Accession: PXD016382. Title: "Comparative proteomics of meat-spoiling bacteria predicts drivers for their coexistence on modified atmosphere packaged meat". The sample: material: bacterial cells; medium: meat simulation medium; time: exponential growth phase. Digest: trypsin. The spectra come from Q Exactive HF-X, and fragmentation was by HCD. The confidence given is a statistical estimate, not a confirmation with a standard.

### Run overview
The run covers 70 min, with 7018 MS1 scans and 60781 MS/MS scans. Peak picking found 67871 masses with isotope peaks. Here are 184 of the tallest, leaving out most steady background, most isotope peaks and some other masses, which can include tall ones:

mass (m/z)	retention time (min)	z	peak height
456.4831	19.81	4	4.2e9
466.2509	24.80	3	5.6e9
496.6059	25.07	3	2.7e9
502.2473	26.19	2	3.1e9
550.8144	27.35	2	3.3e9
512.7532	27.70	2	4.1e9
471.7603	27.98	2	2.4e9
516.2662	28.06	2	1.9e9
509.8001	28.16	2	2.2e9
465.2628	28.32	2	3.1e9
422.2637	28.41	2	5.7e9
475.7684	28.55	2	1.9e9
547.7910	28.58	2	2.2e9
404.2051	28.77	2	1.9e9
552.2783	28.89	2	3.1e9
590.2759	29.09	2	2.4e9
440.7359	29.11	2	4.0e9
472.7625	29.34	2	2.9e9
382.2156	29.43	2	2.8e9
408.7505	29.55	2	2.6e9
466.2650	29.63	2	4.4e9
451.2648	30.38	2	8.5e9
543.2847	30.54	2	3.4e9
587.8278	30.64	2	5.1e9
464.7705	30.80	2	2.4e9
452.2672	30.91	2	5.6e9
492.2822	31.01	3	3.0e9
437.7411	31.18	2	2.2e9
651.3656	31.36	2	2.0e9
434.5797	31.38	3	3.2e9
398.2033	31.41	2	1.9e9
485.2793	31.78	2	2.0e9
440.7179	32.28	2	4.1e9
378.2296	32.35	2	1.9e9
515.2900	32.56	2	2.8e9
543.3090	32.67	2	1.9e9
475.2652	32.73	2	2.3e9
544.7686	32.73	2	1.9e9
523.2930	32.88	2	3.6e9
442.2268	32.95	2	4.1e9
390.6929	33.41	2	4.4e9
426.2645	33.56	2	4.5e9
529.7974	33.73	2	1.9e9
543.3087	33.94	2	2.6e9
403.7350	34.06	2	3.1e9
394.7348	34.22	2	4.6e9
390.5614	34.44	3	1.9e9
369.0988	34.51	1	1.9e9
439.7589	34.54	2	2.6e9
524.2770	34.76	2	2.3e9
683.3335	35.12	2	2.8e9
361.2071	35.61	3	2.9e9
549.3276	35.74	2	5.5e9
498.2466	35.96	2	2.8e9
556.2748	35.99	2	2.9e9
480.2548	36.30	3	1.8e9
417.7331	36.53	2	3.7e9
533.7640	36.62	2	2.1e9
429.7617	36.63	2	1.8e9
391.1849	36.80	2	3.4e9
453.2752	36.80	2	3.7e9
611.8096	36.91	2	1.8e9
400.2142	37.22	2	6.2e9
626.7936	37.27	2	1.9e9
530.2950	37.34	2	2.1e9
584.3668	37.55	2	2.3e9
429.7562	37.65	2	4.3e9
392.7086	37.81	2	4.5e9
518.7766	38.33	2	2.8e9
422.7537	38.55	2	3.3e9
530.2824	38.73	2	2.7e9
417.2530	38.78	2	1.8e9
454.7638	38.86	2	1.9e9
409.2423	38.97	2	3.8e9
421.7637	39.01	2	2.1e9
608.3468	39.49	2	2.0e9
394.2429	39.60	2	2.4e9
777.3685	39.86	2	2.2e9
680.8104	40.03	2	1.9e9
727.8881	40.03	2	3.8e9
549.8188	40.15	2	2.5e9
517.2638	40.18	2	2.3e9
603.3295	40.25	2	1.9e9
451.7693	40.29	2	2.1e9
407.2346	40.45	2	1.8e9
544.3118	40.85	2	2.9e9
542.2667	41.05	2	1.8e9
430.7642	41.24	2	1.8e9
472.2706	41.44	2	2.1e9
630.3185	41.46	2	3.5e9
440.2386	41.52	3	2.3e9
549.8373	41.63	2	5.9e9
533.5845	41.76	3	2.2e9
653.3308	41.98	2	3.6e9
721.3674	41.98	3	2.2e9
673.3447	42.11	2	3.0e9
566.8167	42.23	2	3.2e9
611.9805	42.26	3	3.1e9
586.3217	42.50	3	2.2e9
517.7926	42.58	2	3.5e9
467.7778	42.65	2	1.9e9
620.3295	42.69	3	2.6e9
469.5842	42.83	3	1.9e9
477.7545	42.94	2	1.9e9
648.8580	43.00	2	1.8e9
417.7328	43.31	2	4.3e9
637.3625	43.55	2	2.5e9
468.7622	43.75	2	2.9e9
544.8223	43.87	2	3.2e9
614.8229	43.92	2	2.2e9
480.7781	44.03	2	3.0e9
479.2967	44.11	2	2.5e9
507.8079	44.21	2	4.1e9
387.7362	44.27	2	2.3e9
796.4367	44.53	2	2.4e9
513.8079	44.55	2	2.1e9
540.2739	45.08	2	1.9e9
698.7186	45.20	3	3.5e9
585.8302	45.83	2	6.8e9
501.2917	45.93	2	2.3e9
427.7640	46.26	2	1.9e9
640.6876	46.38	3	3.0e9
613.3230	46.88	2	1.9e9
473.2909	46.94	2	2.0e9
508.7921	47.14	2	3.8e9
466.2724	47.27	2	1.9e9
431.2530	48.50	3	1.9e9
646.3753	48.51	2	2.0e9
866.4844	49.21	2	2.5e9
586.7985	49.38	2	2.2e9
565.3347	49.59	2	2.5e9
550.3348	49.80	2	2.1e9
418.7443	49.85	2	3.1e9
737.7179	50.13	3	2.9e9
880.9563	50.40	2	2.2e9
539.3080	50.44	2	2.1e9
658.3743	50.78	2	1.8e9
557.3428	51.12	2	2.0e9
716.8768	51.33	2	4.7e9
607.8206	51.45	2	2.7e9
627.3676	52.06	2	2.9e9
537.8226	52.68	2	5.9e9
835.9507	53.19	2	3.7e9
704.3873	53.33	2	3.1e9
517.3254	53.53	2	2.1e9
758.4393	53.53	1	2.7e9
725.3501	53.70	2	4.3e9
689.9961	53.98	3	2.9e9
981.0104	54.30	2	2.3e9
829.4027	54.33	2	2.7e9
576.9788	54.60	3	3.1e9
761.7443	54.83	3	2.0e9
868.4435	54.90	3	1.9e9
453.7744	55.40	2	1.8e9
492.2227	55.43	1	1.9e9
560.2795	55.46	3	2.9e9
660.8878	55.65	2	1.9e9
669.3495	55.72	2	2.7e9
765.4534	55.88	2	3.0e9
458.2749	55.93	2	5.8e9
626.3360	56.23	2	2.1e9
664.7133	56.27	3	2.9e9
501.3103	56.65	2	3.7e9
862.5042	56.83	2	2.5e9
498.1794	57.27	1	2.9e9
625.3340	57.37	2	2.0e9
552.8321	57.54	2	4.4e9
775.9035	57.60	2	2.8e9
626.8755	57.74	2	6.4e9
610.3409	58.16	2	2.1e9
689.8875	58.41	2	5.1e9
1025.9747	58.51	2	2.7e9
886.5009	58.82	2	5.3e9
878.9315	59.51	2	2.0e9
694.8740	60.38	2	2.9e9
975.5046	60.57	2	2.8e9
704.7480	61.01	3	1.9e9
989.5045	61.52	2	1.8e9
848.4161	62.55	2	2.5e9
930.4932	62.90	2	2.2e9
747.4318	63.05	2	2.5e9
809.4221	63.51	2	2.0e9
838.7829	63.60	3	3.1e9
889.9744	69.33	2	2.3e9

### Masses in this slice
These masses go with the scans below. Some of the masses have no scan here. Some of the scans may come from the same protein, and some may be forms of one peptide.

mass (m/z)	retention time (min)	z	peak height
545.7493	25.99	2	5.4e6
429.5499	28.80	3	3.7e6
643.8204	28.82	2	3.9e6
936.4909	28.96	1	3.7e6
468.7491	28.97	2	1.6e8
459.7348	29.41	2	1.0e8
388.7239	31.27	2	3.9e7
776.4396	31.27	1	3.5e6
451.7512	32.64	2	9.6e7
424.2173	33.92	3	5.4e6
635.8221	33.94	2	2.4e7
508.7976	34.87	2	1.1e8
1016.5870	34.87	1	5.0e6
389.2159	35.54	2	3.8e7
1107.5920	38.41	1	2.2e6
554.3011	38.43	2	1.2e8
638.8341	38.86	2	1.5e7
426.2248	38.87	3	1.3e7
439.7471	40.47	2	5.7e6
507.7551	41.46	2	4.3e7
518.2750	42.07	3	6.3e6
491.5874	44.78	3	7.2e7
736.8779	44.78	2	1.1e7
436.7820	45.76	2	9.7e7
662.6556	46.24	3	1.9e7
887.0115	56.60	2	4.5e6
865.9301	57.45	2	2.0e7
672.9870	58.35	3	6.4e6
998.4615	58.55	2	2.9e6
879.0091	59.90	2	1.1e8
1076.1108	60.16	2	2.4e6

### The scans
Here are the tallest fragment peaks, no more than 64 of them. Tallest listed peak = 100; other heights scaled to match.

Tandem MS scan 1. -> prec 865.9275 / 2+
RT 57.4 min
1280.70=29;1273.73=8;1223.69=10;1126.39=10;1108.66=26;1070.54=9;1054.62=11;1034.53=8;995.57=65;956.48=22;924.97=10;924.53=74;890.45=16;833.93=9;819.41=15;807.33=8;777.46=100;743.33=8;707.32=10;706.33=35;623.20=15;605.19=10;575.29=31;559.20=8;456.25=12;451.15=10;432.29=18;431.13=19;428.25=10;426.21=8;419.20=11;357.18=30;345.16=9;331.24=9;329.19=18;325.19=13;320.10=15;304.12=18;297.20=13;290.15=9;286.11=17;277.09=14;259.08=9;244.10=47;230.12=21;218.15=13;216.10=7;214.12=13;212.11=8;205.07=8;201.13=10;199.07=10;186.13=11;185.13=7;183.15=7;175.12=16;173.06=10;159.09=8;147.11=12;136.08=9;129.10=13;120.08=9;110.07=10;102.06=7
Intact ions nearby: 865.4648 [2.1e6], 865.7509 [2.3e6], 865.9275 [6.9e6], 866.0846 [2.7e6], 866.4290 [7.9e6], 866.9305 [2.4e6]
Ranked matches:
* SSEM(+15.99)GDLAFPTFTLAK, probability 99%
Source protein: Arginine--tRNA ligase (argS, A0ABS7V4N9)
What each peak is: 102.06 imm(E) | 120.08 imm(F) | 129.10 y1-H2O | 147.11 y1 | 173.06 internal-GD | 185.13 internal-LA | 201.13 y2-NH3 | 205.07 internal-M(+15.99)G | 218.15 y2 | 259.08 internal-EM(+15.99)-H2O | 277.09 internal-EM(+15.99) | 286.11 b3-H2O | 304.12 b3 | 320.10 internal-M(+15.99)GD | 331.24 y3 | 357.18 internal-GDLA | 432.29 y4 | 451.15 b4 | 559.20 b6-CH4SO | 605.19 b6-H2O | 623.20 b6 | 743.33 b8-CH4SO | 777.46 y7 | 807.33 b8 | 833.93 parent-CH4SO++ | 924.53 y8 | 995.57 y9 | 1108.66 y10 | 1223.69 y11 | 1280.70 y12

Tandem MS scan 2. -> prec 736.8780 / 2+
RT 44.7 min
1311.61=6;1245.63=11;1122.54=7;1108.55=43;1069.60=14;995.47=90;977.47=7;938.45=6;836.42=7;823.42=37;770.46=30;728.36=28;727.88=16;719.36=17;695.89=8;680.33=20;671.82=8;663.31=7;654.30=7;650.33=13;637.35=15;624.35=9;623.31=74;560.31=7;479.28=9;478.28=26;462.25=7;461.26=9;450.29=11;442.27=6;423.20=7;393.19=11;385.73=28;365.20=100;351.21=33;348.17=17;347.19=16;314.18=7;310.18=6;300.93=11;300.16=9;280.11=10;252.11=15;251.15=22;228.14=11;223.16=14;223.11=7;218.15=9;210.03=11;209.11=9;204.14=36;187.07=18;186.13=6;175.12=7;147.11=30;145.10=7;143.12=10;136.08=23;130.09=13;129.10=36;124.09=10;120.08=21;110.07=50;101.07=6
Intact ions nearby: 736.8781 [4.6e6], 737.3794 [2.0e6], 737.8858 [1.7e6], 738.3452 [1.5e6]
Ranked matches:
* INHLGDWGTQFGK, probability 99%
Source protein: Arginine--tRNA ligase (argS, A0ABS7V4N9)
What each peak is: 101.07 imm(Q) | 110.07 imm(H) | 120.08 imm(F) | 129.10 y1-H2O | 130.09 y1-NH3 | 147.11 y1 | 186.13 y2-H2O | 204.14 y2 | 223.16 internal-HL-CO | 228.14 b2 | 251.15 internal-HL | 252.11 internal-NH | 347.19 b3-H2O | 348.17 b3-NH3 | 351.21 y3 | 365.20 b3 | 423.20 internal-HLGD | 450.29 a4 | 461.26 b4-NH3 | 478.28 b4 | 623.31 y11++ | 650.33 b6 | 671.82 y12-NH3++ | 680.33 y12++ | 728.36 parent-NH3++ | 823.42 y7 | 836.42 b7 | 938.45 y8 | 977.47 b9-NH3 | 995.47 y9 | 1108.55 y10 | 1245.63 y11

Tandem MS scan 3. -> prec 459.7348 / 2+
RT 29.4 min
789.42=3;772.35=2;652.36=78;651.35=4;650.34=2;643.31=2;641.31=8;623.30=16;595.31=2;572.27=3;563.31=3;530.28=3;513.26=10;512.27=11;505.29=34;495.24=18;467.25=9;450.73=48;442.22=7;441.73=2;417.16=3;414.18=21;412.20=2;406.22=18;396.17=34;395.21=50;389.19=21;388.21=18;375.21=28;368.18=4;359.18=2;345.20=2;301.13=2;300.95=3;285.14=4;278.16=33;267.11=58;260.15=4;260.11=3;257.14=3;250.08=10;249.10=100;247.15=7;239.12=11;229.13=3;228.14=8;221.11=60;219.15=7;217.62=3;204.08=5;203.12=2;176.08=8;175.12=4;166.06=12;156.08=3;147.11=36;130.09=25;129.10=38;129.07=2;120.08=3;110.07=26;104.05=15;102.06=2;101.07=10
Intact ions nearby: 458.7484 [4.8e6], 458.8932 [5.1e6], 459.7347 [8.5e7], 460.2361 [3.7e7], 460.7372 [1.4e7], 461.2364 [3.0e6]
Ranked matches:
* EHFVQMK, probability 99%
Source protein: Arginine--tRNA ligase (argS, A0ABS7V4N9)
What each peak is: 101.07 imm(Q) | 102.06 a1 | 104.05 imm(M) | 110.07 imm(H) | 120.08 imm(F) | 129.10 y1-H2O | 130.09 y1-NH3 | 147.11 y1 | 219.15 internal-FV-CO | 228.14 internal-VQ | 239.12 a2 | 247.15 internal-FV | 249.10 b2-H2O | 257.14 internal-HF-CO | 260.11 internal-QM | 260.15 y2-H2O | 267.11 b2 | 278.16 y2 | 285.14 internal-HF | 359.18 internal-VQM | 375.21 internal-FVQ | 388.21 y3-H2O | 389.19 y3-NH3 | 395.21 y6++ | 396.17 b3-H2O | 406.22 y3 | 414.18 b3 | 450.73 parent-H2O++ | 495.24 b4-H2O | 505.29 y4 | 512.27 internal-HFVQ | 513.26 b4 | 623.30 b5-H2O | 641.31 b5 | 652.36 y5 | 772.35 b6 | 789.42 y6

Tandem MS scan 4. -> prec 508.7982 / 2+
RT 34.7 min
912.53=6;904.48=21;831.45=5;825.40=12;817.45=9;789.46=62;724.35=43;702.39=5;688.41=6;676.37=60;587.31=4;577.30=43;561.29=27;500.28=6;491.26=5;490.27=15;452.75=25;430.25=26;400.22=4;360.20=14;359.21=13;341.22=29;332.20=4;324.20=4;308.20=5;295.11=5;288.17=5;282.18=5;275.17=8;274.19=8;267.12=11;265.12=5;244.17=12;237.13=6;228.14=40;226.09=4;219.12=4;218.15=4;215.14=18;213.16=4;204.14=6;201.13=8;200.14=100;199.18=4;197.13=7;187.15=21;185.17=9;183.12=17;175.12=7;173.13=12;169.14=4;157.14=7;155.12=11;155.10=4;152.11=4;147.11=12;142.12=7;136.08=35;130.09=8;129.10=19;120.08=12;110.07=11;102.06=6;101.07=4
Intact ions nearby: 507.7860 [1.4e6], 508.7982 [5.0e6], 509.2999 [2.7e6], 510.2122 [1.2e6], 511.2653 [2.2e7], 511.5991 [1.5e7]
Ranked matches:
* NLLVSSQGAK, probability 99%
Source protein: Arginine--tRNA ligase (argS, A0ABS7V4N9)
What each peak is: 101.07 imm(Q) | 129.10 y1-H2O | 130.09 y1-NH3 | 147.11 y1 | 185.17 internal-LV-CO | 200.14 a2 | 201.13 y2-NH3 | 213.16 internal-LV | 218.15 y2 | 228.14 b2 | 237.13 y5-NH3++ | 275.17 y3 | 324.20 b3-NH3 | 341.22 b3 | 490.27 y5 | 500.28 parent-NH3++ | 577.30 y6 | 676.37 y7 | 789.46 y8

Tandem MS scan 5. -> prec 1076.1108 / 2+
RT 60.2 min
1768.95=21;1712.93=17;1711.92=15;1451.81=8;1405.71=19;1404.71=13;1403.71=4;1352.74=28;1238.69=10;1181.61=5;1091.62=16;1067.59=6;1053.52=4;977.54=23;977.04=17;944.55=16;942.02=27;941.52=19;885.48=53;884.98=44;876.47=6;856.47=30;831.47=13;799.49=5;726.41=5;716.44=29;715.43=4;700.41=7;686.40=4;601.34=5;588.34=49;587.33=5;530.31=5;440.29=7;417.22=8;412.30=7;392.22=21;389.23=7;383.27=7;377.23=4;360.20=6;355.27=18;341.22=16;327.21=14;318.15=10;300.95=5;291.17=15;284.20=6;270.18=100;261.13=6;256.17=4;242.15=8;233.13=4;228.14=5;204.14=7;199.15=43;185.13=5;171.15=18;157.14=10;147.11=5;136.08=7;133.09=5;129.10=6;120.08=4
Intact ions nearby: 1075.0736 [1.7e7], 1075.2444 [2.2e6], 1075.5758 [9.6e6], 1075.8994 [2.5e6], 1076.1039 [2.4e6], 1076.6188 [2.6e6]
Ranked matches:
* VVAIGPYVNFFLDKPVTSGK, probability 99%
Source protein: Arginine--tRNA ligase (argS, A0ABS7V4N9)
What each peak is: 120.08 imm(F) | 129.10 y1-H2O | 136.08 imm(Y) | 147.11 y1 | 157.14 internal-AI-CO | 171.15 a2 | 185.13 internal-AI | 199.15 b2 | 204.14 y2 | 233.13 internal-PY-CO | 242.15 internal-AIG | 261.13 internal-PY | 270.18 b3 | 284.20 internal-VAI | 291.17 y3 | 318.15 internal-GPY | 341.22 internal-VAIG | 355.27 a4 | 360.20 internal-PYV | 383.27 b4 | 392.22 y4 | 412.30 a5 | 417.22 internal-GPYV | 440.29 b5 | 588.34 y6 | 700.41 b7 | 716.44 y7 | 726.41 y13++ | 799.49 b8 | 831.47 y8 | 856.47 y15++ | 876.47 y16-NH3++ | 884.98 y16++ | 885.48 y16++ iso1 | 941.52 y17++ | 942.02 y17++ iso1 | 944.55 y9 | 977.04 y18++ | 977.54 y18++ iso1 | 1067.59 parent-NH3++ | 1091.62 y10 | 1238.69 y11 | 1352.74 y12 | 1451.81 y13 | 1711.92 y15 | 1712.93 y15 iso1 | 1768.95 y16

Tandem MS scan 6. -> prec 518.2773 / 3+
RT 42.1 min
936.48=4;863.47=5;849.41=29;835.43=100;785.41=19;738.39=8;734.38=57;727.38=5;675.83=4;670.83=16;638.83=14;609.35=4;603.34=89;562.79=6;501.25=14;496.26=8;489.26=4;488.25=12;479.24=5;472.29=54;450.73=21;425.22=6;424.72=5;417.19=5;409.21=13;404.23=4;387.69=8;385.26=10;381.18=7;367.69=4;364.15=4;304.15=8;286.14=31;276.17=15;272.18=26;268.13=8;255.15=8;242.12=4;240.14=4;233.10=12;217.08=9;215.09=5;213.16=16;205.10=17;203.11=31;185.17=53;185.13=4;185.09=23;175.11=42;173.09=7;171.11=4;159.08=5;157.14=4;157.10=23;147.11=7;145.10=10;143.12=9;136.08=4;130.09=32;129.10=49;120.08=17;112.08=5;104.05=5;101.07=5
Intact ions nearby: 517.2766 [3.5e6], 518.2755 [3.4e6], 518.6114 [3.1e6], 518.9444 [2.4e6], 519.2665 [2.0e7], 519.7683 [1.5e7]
Ranked matches:
* VLTDFKPEEISM(+15.99)K, probability 99%
Source protein: Arginine--tRNA ligase (argS, A0ABS7V4N9)
What each peak is: 104.05 imm(M) | 120.08 imm(F) | 129.10 y1-H2O | 130.09 y1-NH3 | 147.11 y1 | 185.17 a2 | 213.16 b2 | 381.18 y3 | 489.26 y8++ | 562.79 y9++ | 638.83 y11-CH4SO++ | 670.83 y11++ | 727.38 y12++ | 785.41 y7-CH4SO | 849.41 y7
Probable second peptide in the scan: TTTMMSIPR/2 at m/z 519.26, with 203.11 b2 | 272.18 y2 | 304.15 b3 | 385.26 y3 | 472.29 y4 | 603.34 y5 | 734.38 y6 | 835.43 y7 | 936.48 y8

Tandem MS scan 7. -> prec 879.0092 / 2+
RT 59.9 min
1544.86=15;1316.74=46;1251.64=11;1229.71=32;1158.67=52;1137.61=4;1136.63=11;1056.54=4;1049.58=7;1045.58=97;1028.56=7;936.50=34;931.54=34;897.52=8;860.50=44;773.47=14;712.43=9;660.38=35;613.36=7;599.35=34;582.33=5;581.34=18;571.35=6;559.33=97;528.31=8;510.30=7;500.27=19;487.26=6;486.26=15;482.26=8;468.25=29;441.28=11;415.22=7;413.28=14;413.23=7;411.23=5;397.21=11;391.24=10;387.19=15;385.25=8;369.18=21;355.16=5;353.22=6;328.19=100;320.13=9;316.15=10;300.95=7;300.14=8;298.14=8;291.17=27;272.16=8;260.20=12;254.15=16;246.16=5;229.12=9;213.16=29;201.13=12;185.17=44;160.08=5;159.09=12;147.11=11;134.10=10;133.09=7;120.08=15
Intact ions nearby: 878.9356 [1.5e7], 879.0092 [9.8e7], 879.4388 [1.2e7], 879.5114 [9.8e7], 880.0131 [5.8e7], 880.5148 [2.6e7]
Ranked matches:
* IVDLSAINASLTPAMIK, probability 99%
Source protein: Arginine--tRNA ligase (argS, A0ABS7V4N9)
What each peak is: 147.11 y1 | 185.17 a2 | 201.13 internal-LS | 213.16 b2 | 229.12 internal-DL | 254.15 internal-LSA-H2O | 260.20 y2 | 272.16 internal-LSA | 298.14 internal-DLS-H2O | 300.14 internal-PAM | 316.15 internal-DLS | 328.19 b3 | 387.19 internal-DLSA | 391.24 y3 | 413.23 internal-PAMI | 413.28 a4 | 415.22 internal-VDLS | 441.28 b4 | 510.30 b5-H2O | 528.31 b5 | 559.33 y5 | 571.35 a6 | 581.34 b6-H2O | 599.35 b6 | 660.38 y6 | 712.43 b7 | 773.47 y7 | 860.50 y8 | 897.52 b9 | 931.54 y9 | 1028.56 y10-NH3 | 1045.58 y10 | 1158.67 y11 | 1229.71 y12 | 1316.74 y13 | 1544.86 y15
Probable second peptide in the scan: DGFWDSLGSQAAYIAR/2 at m/z 878.93, with 246.16 y2 | 320.13 b3 | 936.50 y9 | 1049.58 y10 | 1136.63 y11 | 1251.64 y12

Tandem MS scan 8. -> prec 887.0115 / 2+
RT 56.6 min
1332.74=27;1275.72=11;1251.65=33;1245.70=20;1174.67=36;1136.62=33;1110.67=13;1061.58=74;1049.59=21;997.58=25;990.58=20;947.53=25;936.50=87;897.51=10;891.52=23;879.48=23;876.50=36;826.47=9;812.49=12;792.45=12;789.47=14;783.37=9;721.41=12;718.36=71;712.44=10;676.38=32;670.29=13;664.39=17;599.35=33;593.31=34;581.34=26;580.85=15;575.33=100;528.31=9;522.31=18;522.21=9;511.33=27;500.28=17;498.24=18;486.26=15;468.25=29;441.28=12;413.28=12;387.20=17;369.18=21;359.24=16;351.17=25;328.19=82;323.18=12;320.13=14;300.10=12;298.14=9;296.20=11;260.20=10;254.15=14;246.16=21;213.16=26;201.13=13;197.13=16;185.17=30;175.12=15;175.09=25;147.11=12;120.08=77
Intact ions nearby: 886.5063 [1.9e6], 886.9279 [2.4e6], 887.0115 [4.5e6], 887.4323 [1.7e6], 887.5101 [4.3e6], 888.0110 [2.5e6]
Against scan 7, the neutral mass is about 16.00 Da heavier. Shared peaks include scan 7's b3, b4, b5, b6, b7, b9, y1 and y2. Shifted by that mass: scan 7's y5 to 575.33, y6 to 676.38, y7 to 789.47, y8 to 876.50, y9 to 947.53.
Ranked matches:
* IVDLSAINASLTPAM(+15.99)IK, probability 90%
Source protein: Arginine--tRNA ligase (argS, A0ABS7V4N9)
What each peak is: 147.11 y1 | 185.17 a2 | 201.13 internal-LS | 213.16 b2 | 260.20 y2 | 328.19 b3 | 413.28 a4 | 441.28 b4 | 511.33 y5-CH4SO | 528.31 b5 | 575.33 y5 | 581.34 b6-H2O | 599.35 b6 | 676.38 y6 | 712.44 b7 | 789.47 y7 | 812.49 y8-CH4SO | 826.47 b8 | 876.50 y8 | 897.51 b9 | 947.53 y9 | 997.58 y10-CH4SO | 1061.58 y10 | 1110.67 y11-CH4SO | 1174.67 y11 | 1245.70 y12 | 1332.74 y13

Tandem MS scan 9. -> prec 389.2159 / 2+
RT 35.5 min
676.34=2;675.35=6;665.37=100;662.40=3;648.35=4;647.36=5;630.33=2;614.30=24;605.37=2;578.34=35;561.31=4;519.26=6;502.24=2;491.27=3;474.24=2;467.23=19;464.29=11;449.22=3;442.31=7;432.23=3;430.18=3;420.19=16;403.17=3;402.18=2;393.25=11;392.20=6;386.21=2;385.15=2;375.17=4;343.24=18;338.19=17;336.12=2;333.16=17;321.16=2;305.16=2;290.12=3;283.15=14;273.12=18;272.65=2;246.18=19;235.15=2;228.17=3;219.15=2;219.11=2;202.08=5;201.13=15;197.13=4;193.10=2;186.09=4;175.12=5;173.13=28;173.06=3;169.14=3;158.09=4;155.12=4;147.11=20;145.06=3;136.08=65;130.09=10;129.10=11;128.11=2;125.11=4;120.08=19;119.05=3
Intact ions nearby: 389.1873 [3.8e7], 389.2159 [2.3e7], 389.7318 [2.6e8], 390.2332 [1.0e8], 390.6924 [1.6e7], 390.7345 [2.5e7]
Ranked matches:
* N(+0.98)GYVPVK, probability 99%
Source protein: Arginine--tRNA ligase (argS, A0ABS7V4N9)
What each peak is: 129.10 y1-H2O | 130.09 y1-NH3 | 136.08 imm(Y) | 145.06 a2 | 147.11 y1 | 173.06 b2 | 228.17 y2-H2O | 246.18 y2 | 336.12 b3 | 343.24 y3 | 442.31 y4 | 605.37 y5 | 662.40 y6

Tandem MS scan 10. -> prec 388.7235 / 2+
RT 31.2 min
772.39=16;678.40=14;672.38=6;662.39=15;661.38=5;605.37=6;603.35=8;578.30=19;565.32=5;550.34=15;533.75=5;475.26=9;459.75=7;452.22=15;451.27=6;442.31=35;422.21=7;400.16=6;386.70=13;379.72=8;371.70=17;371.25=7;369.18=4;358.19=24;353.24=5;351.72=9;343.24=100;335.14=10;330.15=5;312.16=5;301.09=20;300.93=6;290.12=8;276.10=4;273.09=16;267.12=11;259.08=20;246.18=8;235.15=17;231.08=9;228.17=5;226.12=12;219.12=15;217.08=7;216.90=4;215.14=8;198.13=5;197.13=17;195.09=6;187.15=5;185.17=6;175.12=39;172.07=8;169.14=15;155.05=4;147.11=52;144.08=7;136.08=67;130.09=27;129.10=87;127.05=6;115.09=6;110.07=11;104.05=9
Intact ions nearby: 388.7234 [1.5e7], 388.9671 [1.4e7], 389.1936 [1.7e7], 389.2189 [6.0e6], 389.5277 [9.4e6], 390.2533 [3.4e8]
Compared with scan 9, the neutral mass is about 0.98 Da lighter. Shared peaks include scan 9's y1, y2, y3, y4, y5 and y6. Shifted by that mass: that scan's b2 to 172.07, b3 to 335.14.
Ranked matches:
* NGYVPVK, probability 99%
Source protein: Arginine--tRNA ligase (argS, A0ABS7V4N9)
What each peak is: 129.10 y1-H2O | 130.09 y1-NH3 | 136.08 imm(Y) | 144.08 a2 | 147.11 y1 | 155.05 b2-NH3 | 172.07 b2 | 228.17 y2-H2O | 246.18 y2 | 335.14 b3 | 343.24 y3 | 379.72 parent-H2O++ | 442.31 y4 | 605.37 y5 | 662.39 y6

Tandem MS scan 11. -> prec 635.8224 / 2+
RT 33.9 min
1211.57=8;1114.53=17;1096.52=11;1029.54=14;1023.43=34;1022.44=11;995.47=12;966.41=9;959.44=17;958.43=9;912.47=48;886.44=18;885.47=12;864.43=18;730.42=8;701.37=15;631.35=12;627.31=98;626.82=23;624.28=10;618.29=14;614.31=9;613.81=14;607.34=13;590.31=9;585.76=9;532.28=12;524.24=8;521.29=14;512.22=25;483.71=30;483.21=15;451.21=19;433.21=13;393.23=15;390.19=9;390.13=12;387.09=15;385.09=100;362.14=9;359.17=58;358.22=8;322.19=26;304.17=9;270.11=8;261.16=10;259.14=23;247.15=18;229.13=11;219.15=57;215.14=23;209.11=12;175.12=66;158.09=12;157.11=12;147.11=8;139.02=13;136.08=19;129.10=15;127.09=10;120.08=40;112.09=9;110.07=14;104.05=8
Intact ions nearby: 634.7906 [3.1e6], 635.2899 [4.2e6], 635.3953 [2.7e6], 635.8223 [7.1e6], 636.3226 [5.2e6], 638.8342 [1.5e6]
Ranked matches:
* RSDGATLYMTR, probability 99%
Source protein: Arginine--tRNA ligase (argS, A0ABS7V4N9)
What each peak is: 104.05 imm(M) | 112.09 imm(R-NH3) | 136.08 imm(Y) | 157.11 y1-H2O | 158.09 y1-NH3 | 175.12 y1 | 259.14 y2-NH3 | 359.17 b3 | 390.19 y3-NH3 | 626.82 parent-H2O++ | 627.31 parent-NH3++ | 701.37 b7 | 864.43 b8 | 912.47 y8 | 995.47 b9 | 1096.52 b10 | 1114.53 y10

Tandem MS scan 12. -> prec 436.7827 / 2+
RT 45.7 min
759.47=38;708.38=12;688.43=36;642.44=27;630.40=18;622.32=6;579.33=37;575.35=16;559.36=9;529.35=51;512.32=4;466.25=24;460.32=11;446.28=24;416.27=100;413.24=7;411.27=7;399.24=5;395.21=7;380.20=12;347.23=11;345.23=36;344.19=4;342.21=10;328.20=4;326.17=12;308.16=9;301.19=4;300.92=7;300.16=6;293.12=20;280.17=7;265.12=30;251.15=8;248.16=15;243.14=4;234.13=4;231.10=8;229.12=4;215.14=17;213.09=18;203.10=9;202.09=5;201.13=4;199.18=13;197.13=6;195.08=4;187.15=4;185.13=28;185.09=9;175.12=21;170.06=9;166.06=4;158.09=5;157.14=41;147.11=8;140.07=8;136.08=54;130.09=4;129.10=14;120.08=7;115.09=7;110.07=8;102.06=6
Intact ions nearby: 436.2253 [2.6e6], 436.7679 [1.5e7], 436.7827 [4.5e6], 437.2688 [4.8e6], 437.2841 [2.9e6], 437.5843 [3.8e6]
Ranked matches:
* IAIDIVTK, probability 99%
Source protein: Arginine--tRNA ligase (argS, A0ABS7V4N9)
What each peak is: 129.10 y1-H2O | 130.09 y1-NH3 | 147.11 y1 | 157.14 a2 | 185.13 b2 | 248.16 y2 | 300.16 internal-AID | 342.21 internal-IDI | 347.23 y3 | 413.24 b4 | 460.32 y4 | 575.35 y5 | 688.43 y6 | 759.47 y7

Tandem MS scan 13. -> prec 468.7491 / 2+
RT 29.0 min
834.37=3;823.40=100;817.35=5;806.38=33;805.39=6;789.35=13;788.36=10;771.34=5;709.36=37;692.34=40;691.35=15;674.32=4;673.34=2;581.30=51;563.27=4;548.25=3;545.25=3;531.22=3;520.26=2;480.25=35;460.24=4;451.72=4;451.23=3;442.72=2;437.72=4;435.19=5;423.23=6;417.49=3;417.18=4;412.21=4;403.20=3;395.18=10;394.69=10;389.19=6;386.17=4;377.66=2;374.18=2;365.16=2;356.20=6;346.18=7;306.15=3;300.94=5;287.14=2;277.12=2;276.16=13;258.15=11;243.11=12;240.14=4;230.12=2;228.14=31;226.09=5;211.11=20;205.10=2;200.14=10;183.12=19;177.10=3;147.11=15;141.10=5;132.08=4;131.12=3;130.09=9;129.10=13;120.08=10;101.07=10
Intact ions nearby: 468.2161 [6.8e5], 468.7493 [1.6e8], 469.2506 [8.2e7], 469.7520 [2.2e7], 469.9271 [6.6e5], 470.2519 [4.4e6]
Ranked matches:
* INQTGFEK, probability 99%
Source protein: Arginine--tRNA ligase (argS, A0ABS7V4N9)
What each peak is: 101.07 imm(Q) | 120.08 imm(F) | 129.10 y1-H2O | 130.09 y1-NH3 | 147.11 y1 | 177.10 internal-GF-CO | 200.14 a2 | 205.10 internal-GF | 211.11 b2-NH3 | 228.14 b2 | 230.12 internal-QT | 243.11 internal-NQ | 258.15 y2-H2O | 276.16 y2 | 277.12 internal-FE | 287.14 internal-QTG | 306.15 internal-TGF | 346.18 y6-H2O++ | 356.20 b3 | 403.20 y7-H2O++ | 412.21 y7++ | 423.23 y3 | 435.19 internal-TGFE | 460.24 parent-NH3++ | 480.25 y4 | 581.30 y5 | 691.35 y6-H2O | 692.34 y6-NH3 | 709.36 y6 | 805.39 y7-H2O | 806.38 y7-NH3 | 823.40 y7

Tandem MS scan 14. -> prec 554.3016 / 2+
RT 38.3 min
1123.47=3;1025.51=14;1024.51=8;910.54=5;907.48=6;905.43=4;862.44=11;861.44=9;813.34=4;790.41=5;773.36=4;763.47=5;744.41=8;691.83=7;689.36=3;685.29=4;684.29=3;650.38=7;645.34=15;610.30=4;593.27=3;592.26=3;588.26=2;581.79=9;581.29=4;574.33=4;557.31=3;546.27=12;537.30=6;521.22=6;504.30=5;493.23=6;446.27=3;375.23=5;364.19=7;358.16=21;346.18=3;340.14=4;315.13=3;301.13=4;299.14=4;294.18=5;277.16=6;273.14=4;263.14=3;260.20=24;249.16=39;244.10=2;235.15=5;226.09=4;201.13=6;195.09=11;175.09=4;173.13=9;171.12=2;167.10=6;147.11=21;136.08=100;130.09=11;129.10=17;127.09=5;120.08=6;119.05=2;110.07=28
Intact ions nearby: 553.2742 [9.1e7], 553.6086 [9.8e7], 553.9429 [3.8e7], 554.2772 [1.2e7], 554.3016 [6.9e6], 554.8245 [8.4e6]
Ranked matches:
* SLYVVGGEQR, probability 90%
Source protein: Arginine--tRNA ligase (argS, A0ABS7V4N9)
What each peak is: 136.08 imm(Y) | 173.13 a2 | 201.13 b2 | 226.09 internal-GGE-H2O | 244.10 internal-GGE | 315.13 internal-GEQ | 346.18 b3-H2O | 364.19 b3 | 546.27 y5 | 645.34 y6 | 744.41 y7 | 907.48 y8
Probable second peptide in the scan: LYYGHYATDQADLK/3 at m/z 553.27, with 147.11 y1 | 260.20 y2 | 277.16 b2 | 375.23 y3 | 446.27 y4 | 574.33 y5 | 689.36 y6 | 790.41 y7 | 861.44 y8 | 1024.51 y9

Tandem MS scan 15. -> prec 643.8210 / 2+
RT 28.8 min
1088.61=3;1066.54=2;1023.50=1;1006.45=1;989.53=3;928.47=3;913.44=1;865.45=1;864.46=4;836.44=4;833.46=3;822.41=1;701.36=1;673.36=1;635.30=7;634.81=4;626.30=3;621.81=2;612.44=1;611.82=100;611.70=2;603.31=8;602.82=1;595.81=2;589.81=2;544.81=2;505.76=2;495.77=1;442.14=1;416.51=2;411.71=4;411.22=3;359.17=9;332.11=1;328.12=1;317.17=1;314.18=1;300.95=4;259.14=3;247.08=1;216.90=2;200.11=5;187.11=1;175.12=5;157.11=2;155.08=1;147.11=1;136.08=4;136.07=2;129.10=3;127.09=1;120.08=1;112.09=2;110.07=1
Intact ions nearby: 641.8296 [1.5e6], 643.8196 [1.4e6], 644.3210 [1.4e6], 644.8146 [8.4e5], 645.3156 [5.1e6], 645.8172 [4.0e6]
Relative to scan 11, this peptide measures about 16.00 Da heavier. Recurring here: that scan's b3, b7 and y1. Moved by the same mass: scan 11's y8 to 928.47.
Ranked matches:
* RSDGATLYM(+15.99)TR, probability 90%
Source protein: Arginine--tRNA ligase (argS, A0ABS7V4N9)
What each peak is: 136.08 imm(Y) | 175.12 y1 | 259.14 y2-NH3 | 359.17 b3 | 634.81 parent-H2O++ | 635.30 parent-NH3++ | 673.36 a7 | 701.36 b7 | 864.46 y8-CH4SO | 928.47 y8

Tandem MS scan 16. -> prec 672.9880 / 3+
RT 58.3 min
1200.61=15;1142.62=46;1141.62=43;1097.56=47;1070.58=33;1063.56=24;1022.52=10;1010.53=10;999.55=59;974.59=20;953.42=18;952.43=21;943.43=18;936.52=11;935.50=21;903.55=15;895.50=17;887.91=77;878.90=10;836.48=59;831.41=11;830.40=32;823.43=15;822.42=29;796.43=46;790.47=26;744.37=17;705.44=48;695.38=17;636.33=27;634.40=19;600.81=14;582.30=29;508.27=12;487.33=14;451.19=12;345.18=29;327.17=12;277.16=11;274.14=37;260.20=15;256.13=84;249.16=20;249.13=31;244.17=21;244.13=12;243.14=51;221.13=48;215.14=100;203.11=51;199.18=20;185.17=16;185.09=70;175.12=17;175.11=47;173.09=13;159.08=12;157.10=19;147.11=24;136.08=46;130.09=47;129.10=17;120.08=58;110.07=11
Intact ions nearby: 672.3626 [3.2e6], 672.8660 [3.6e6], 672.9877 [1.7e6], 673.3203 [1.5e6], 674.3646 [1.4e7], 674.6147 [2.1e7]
Ranked matches:
* LEDGDSEAHQLWQWFR, probability 99%
Source protein: Arginine--tRNA ligase (argS, A0ABS7V4N9)
What each peak is: 110.07 imm(H) | 120.08 imm(F) | 175.12 y1 | 215.14 a2 | 243.14 b2 | 508.27 y3 | 600.81 y8++ | 636.33 y4 | 744.37 y11++ | 822.42 y5 | 830.40 y13++ | 878.90 y14-H2O++ | 887.91 y14++ | 935.50 y6 | 943.43 y15-H2O++ | 952.43 y15++ | 1063.56 y7 | 1200.61 y8
Probable second peptide in the scan: TTAAYMAFNILK/2 at m/z 672.36, with 147.11 y1 | 203.11 b2 | 260.20 y2 | 274.14 b3 | 345.18 b4 | 487.33 y4 | 634.40 y5 | 705.44 y6 | 836.48 y7 | 999.55 y8 | 1070.58 y9 | 1141.62 y10

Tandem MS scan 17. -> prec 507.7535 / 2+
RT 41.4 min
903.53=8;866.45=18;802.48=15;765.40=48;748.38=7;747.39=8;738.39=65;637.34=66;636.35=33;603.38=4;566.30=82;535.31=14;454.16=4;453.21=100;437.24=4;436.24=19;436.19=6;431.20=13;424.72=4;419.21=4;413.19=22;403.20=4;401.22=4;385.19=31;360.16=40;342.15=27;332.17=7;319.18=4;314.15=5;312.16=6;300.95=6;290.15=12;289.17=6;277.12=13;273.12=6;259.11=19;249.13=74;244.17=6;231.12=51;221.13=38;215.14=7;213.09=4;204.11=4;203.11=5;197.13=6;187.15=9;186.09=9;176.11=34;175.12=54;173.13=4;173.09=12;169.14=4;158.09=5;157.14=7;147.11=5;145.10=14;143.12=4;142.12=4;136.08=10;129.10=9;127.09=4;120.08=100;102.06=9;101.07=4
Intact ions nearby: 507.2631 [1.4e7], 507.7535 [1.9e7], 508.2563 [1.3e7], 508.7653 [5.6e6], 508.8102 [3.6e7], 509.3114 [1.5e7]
Ranked matches:
* EFTAIYDR, probability 99%
Source protein: Arginine--tRNA ligase (argS, A0ABS7V4N9)
What each peak is: 102.06 a1 | 120.08 imm(F) | 136.08 imm(Y) | 145.10 internal-TA-CO | 158.09 y1-NH3 | 173.09 internal-TA | 175.12 y1 | 249.13 a2 | 259.11 b2-H2O | 273.12 y2-NH3 | 277.12 b2 | 290.15 y2 | 319.18 y5++ | 360.16 b3-H2O | 431.20 b4-H2O | 436.19 y3-NH3 | 453.21 y3 | 566.30 y4 | 637.34 y5 | 738.39 y6
Probable second peptide in the scan: FTETVFNR/2 at m/z 507.26, with 289.17 y2 | 535.31 y4 | 636.35 y5 | 765.40 y6 | 866.45 y7

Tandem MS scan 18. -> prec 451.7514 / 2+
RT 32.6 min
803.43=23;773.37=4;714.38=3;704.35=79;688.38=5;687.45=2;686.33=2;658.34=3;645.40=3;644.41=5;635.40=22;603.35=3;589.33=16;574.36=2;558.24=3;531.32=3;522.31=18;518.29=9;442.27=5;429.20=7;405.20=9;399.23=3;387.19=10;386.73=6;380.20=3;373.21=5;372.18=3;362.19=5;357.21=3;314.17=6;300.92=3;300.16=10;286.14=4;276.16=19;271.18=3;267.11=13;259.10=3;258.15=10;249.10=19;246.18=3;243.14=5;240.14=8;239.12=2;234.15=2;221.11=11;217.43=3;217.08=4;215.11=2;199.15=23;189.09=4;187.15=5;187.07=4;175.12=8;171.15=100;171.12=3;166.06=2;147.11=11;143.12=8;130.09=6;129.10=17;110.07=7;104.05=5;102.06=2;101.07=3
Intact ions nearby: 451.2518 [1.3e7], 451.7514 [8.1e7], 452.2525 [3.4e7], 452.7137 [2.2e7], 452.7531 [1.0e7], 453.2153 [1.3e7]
Ranked matches:
* VVDALEEK, probability 99%
Source protein: Arginine--tRNA ligase (argS, A0ABS7V4N9)
What each peak is: 102.06 imm(E) | 129.10 y1-H2O | 130.09 y1-NH3 | 147.11 y1 | 171.15 a2 | 187.07 internal-DA | 199.15 b2 | 215.11 internal-VD | 243.14 internal-LE | 258.15 y2-H2O | 259.10 internal-EE | 276.16 y2 | 286.14 internal-VDA | 300.16 internal-DAL | 314.17 b3 | 372.18 internal-LEE | 387.19 y3-H2O | 399.23 internal-VDAL | 405.20 y3 | 429.20 internal-DALE | 518.29 y4 | 589.33 y5 | 704.35 y6 | 803.43 y7

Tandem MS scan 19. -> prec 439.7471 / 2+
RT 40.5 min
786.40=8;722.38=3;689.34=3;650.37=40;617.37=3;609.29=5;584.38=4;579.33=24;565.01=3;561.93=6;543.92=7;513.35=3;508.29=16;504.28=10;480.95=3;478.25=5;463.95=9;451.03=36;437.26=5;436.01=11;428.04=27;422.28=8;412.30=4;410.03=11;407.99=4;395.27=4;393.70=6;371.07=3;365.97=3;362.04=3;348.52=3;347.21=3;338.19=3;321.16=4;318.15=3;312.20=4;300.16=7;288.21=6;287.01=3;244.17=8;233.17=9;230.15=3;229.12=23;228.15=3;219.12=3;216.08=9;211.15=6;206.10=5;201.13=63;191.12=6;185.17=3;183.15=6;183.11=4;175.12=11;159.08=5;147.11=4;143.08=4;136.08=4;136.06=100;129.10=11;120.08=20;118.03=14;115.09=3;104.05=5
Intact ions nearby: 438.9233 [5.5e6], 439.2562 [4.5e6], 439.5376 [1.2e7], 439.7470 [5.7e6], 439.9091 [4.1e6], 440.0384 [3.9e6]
Ranked matches:
* DLAAAVYR, probability 99%
Source protein: Arginine--tRNA ligase (argS, A0ABS7V4N9)
What each peak is: 136.08 imm(Y) | 175.12 y1 | 201.13 a2 | 229.12 b2 | 300.16 b3 | 321.16 y2-NH3 | 338.19 y2 | 437.26 y3 | 508.29 y4 | 579.33 y5 | 650.37 y6

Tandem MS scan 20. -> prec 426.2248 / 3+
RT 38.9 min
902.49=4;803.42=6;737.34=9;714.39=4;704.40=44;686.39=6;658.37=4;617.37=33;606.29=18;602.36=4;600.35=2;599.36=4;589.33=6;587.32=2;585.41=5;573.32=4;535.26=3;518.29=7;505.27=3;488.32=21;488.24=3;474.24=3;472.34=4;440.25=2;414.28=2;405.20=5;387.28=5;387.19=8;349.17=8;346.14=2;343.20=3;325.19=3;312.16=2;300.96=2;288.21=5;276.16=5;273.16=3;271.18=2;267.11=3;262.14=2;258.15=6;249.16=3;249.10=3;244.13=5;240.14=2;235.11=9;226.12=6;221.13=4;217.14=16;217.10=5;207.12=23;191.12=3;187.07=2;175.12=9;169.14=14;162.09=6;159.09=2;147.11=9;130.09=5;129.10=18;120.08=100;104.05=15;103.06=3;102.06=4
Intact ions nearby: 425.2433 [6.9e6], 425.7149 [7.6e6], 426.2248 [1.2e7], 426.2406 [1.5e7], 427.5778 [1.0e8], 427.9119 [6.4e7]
Relative to scan 18, this peptide measures about 374.16 Da heavier. Recurring here: scan 18's y1, y2, y3, y4, y5 and y7. Moved by the same mass: that scan's b2 to 573.32 (b5 here).
Ranked matches:
* MDKVVDALEEK, probability 90%
Source protein: Arginine--tRNA ligase (argS, A0ABS7V4N9)
What each peak is: 102.06 imm(E) | 104.05 imm(M) | 129.10 y1-H2O | 130.09 y1-NH3 | 147.11 y1 | 258.15 y2-H2O | 276.16 y2 | 387.19 y3-H2O | 405.20 y3 | 474.24 b4 | 518.29 y4 | 573.32 b5 | 589.33 y5 | 803.42 y7 | 902.49 y8
Probable second peptide in the scan: FSETVLR/2 at m/z 426.24, with 175.12 y1 | 235.11 b2 | 288.21 y2 | 387.28 y3 | 488.32 y4 | 617.37 y5 | 704.40 y6

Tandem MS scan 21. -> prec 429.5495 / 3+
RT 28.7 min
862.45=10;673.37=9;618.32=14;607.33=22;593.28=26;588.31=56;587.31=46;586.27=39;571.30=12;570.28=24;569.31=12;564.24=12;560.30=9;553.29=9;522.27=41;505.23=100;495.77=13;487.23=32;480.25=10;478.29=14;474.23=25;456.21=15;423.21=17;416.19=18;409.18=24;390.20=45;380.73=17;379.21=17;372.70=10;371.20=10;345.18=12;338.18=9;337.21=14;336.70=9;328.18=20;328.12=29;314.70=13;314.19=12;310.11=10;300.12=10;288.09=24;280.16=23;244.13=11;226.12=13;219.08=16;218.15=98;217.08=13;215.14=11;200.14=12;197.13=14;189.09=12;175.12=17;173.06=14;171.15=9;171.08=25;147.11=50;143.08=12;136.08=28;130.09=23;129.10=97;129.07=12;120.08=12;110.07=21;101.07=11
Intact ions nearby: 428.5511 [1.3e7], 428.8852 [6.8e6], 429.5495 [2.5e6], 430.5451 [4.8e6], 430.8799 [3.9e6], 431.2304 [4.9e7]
Ranked matches:
* RSDGATLYM(+15.99)TR, probability 90%
Source protein: Arginine--tRNA ligase (argS, A0ABS7V4N9)
What each peak is: 136.08 imm(Y) | 175.12 y1 | 416.19 b4 | 423.21 y3 | 487.23 b5 | 522.27 y4-CH4SO | 586.27 y4

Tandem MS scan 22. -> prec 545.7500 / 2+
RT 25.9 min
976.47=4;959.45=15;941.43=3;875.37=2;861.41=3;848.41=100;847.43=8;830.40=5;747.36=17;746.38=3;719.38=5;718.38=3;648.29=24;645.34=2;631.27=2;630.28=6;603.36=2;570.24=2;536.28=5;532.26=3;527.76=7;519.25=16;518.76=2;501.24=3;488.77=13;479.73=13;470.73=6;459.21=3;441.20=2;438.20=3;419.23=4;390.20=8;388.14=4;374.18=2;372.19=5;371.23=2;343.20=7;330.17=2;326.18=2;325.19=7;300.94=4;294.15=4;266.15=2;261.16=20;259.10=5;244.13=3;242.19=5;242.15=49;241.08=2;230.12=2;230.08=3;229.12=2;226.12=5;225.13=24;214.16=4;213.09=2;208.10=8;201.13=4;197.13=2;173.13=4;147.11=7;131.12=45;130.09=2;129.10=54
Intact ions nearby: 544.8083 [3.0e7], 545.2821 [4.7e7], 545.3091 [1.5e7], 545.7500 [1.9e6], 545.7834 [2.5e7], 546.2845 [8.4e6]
Ranked matches:
* NDDTLNDAGR, probability 90%
Source protein: Arginine--tRNA ligase (argS, A0ABS7V4N9)
What each peak is: 230.08 b2 | 532.26 y5 | 645.34 y6 | 746.38 y7 | 861.41 y8
Probable second peptide in the scan: LKEDAISNAK/2 at m/z 544.81, with 147.11 y1 | 242.19 b2 | 371.23 b3 | 419.23 y4 | 603.36 y6 | 718.38 y7 | 847.43 y8

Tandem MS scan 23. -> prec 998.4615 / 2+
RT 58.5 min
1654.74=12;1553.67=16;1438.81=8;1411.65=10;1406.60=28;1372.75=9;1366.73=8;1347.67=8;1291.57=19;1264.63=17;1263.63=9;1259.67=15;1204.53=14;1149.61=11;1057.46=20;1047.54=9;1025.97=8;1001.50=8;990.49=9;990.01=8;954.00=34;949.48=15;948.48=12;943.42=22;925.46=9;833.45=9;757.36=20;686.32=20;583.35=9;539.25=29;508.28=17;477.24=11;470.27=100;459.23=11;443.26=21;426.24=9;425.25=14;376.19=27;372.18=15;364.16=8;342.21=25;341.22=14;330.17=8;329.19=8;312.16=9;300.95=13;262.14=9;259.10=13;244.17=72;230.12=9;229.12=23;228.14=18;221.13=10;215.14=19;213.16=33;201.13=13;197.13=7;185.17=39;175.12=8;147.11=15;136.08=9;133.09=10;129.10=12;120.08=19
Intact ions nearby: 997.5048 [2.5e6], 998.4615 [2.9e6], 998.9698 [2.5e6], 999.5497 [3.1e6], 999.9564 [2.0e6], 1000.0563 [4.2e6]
Ranked matches:
* LDITFDSFNGEAFYNDK, probability 99%
Source protein: Arginine--tRNA ligase (argS, A0ABS7V4N9)
What each peak is: 120.08 imm(F) | 129.10 y1-H2O | 136.08 imm(Y) | 147.11 y1 | 201.13 a2 | 229.12 b2 | 262.14 y2 | 342.21 b3 | 364.16 internal-TFD | 376.19 y3 | 425.25 b4-H2O | 443.26 b4 | 477.24 internal-DITF | 539.25 y4 | 686.32 y5 | 757.36 y6 | 943.42 y8 | 1057.46 y9 | 1204.53 y10 | 1291.57 y11 | 1406.60 y12 | 1553.67 y13
Probable second peptide in the scan: VIEELM(+15.99)DTVDSYIPEPK/2 at m/z 997.50, with 213.16 b2 | 244.17 y2 | 470.27 y4 | 583.35 y5 | 833.45 y7 | 948.48 y8 | 1047.54 y9 | 1411.65 b12

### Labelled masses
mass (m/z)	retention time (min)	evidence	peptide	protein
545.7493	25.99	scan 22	NDDTLNDAGR	argS
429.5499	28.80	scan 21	RSDGATLYM(+15.99)TR	argS
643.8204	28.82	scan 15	RSDGATLYM(+15.99)TR	argS
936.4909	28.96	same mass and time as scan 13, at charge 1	INQTGFEK	argS
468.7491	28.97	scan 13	INQTGFEK	argS
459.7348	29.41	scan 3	EHFVQMK	argS
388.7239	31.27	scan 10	NGYVPVK	argS
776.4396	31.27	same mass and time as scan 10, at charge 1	NGYVPVK	argS
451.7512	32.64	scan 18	VVDALEEK	argS
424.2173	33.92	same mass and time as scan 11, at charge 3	RSDGATLYMTR	argS
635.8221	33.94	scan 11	RSDGATLYMTR	argS
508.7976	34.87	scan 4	NLLVSSQGAK	argS
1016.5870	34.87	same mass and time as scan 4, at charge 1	NLLVSSQGAK	argS
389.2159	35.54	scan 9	N(+0.98)GYVPVK	argS
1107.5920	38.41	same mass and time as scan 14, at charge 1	SLYVVGGEQR	argS
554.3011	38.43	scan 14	SLYVVGGEQR	argS
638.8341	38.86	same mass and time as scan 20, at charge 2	MDKVVDALEEK	argS
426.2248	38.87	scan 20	MDKVVDALEEK	argS
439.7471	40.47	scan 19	DLAAAVYR	argS
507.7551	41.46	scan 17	EFTAIYDR	argS
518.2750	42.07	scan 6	VLTDFKPEEISM(+15.99)K	argS
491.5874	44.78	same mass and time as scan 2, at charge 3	INHLGDWGTQFGK	argS
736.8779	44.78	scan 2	INHLGDWGTQFGK	argS
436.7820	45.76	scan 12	IAIDIVTK	argS
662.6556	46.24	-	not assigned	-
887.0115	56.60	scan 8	IVDLSAINASLTPAM(+15.99)IK	argS
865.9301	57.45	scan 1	SSEM(+15.99)GDLAFPTFTLAK	argS
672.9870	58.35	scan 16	LEDGDSEAHQLWQWFR	argS
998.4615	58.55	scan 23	LDITFDSFNGEAFYNDK	argS
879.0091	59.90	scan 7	IVDLSAINASLTPAMIK	argS
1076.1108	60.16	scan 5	VVAIGPYVNFFLDKPVTSGK	argS

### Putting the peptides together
- Scans 1, 2, 3, 4, 5, 6, 7, 8, 9, 10, 11, 12, 13, 14, 15, 16, 17, 18, 19, 20, 21, 22 and 23: 19 peptides of Arginine--tRNA ligase (argS, A0ABS7V4N9). These scans cover residues 14-26, 32-47, 56-91, 148-167, 202-211, 217-232, 238-319 and 328-344 of its 563 residues.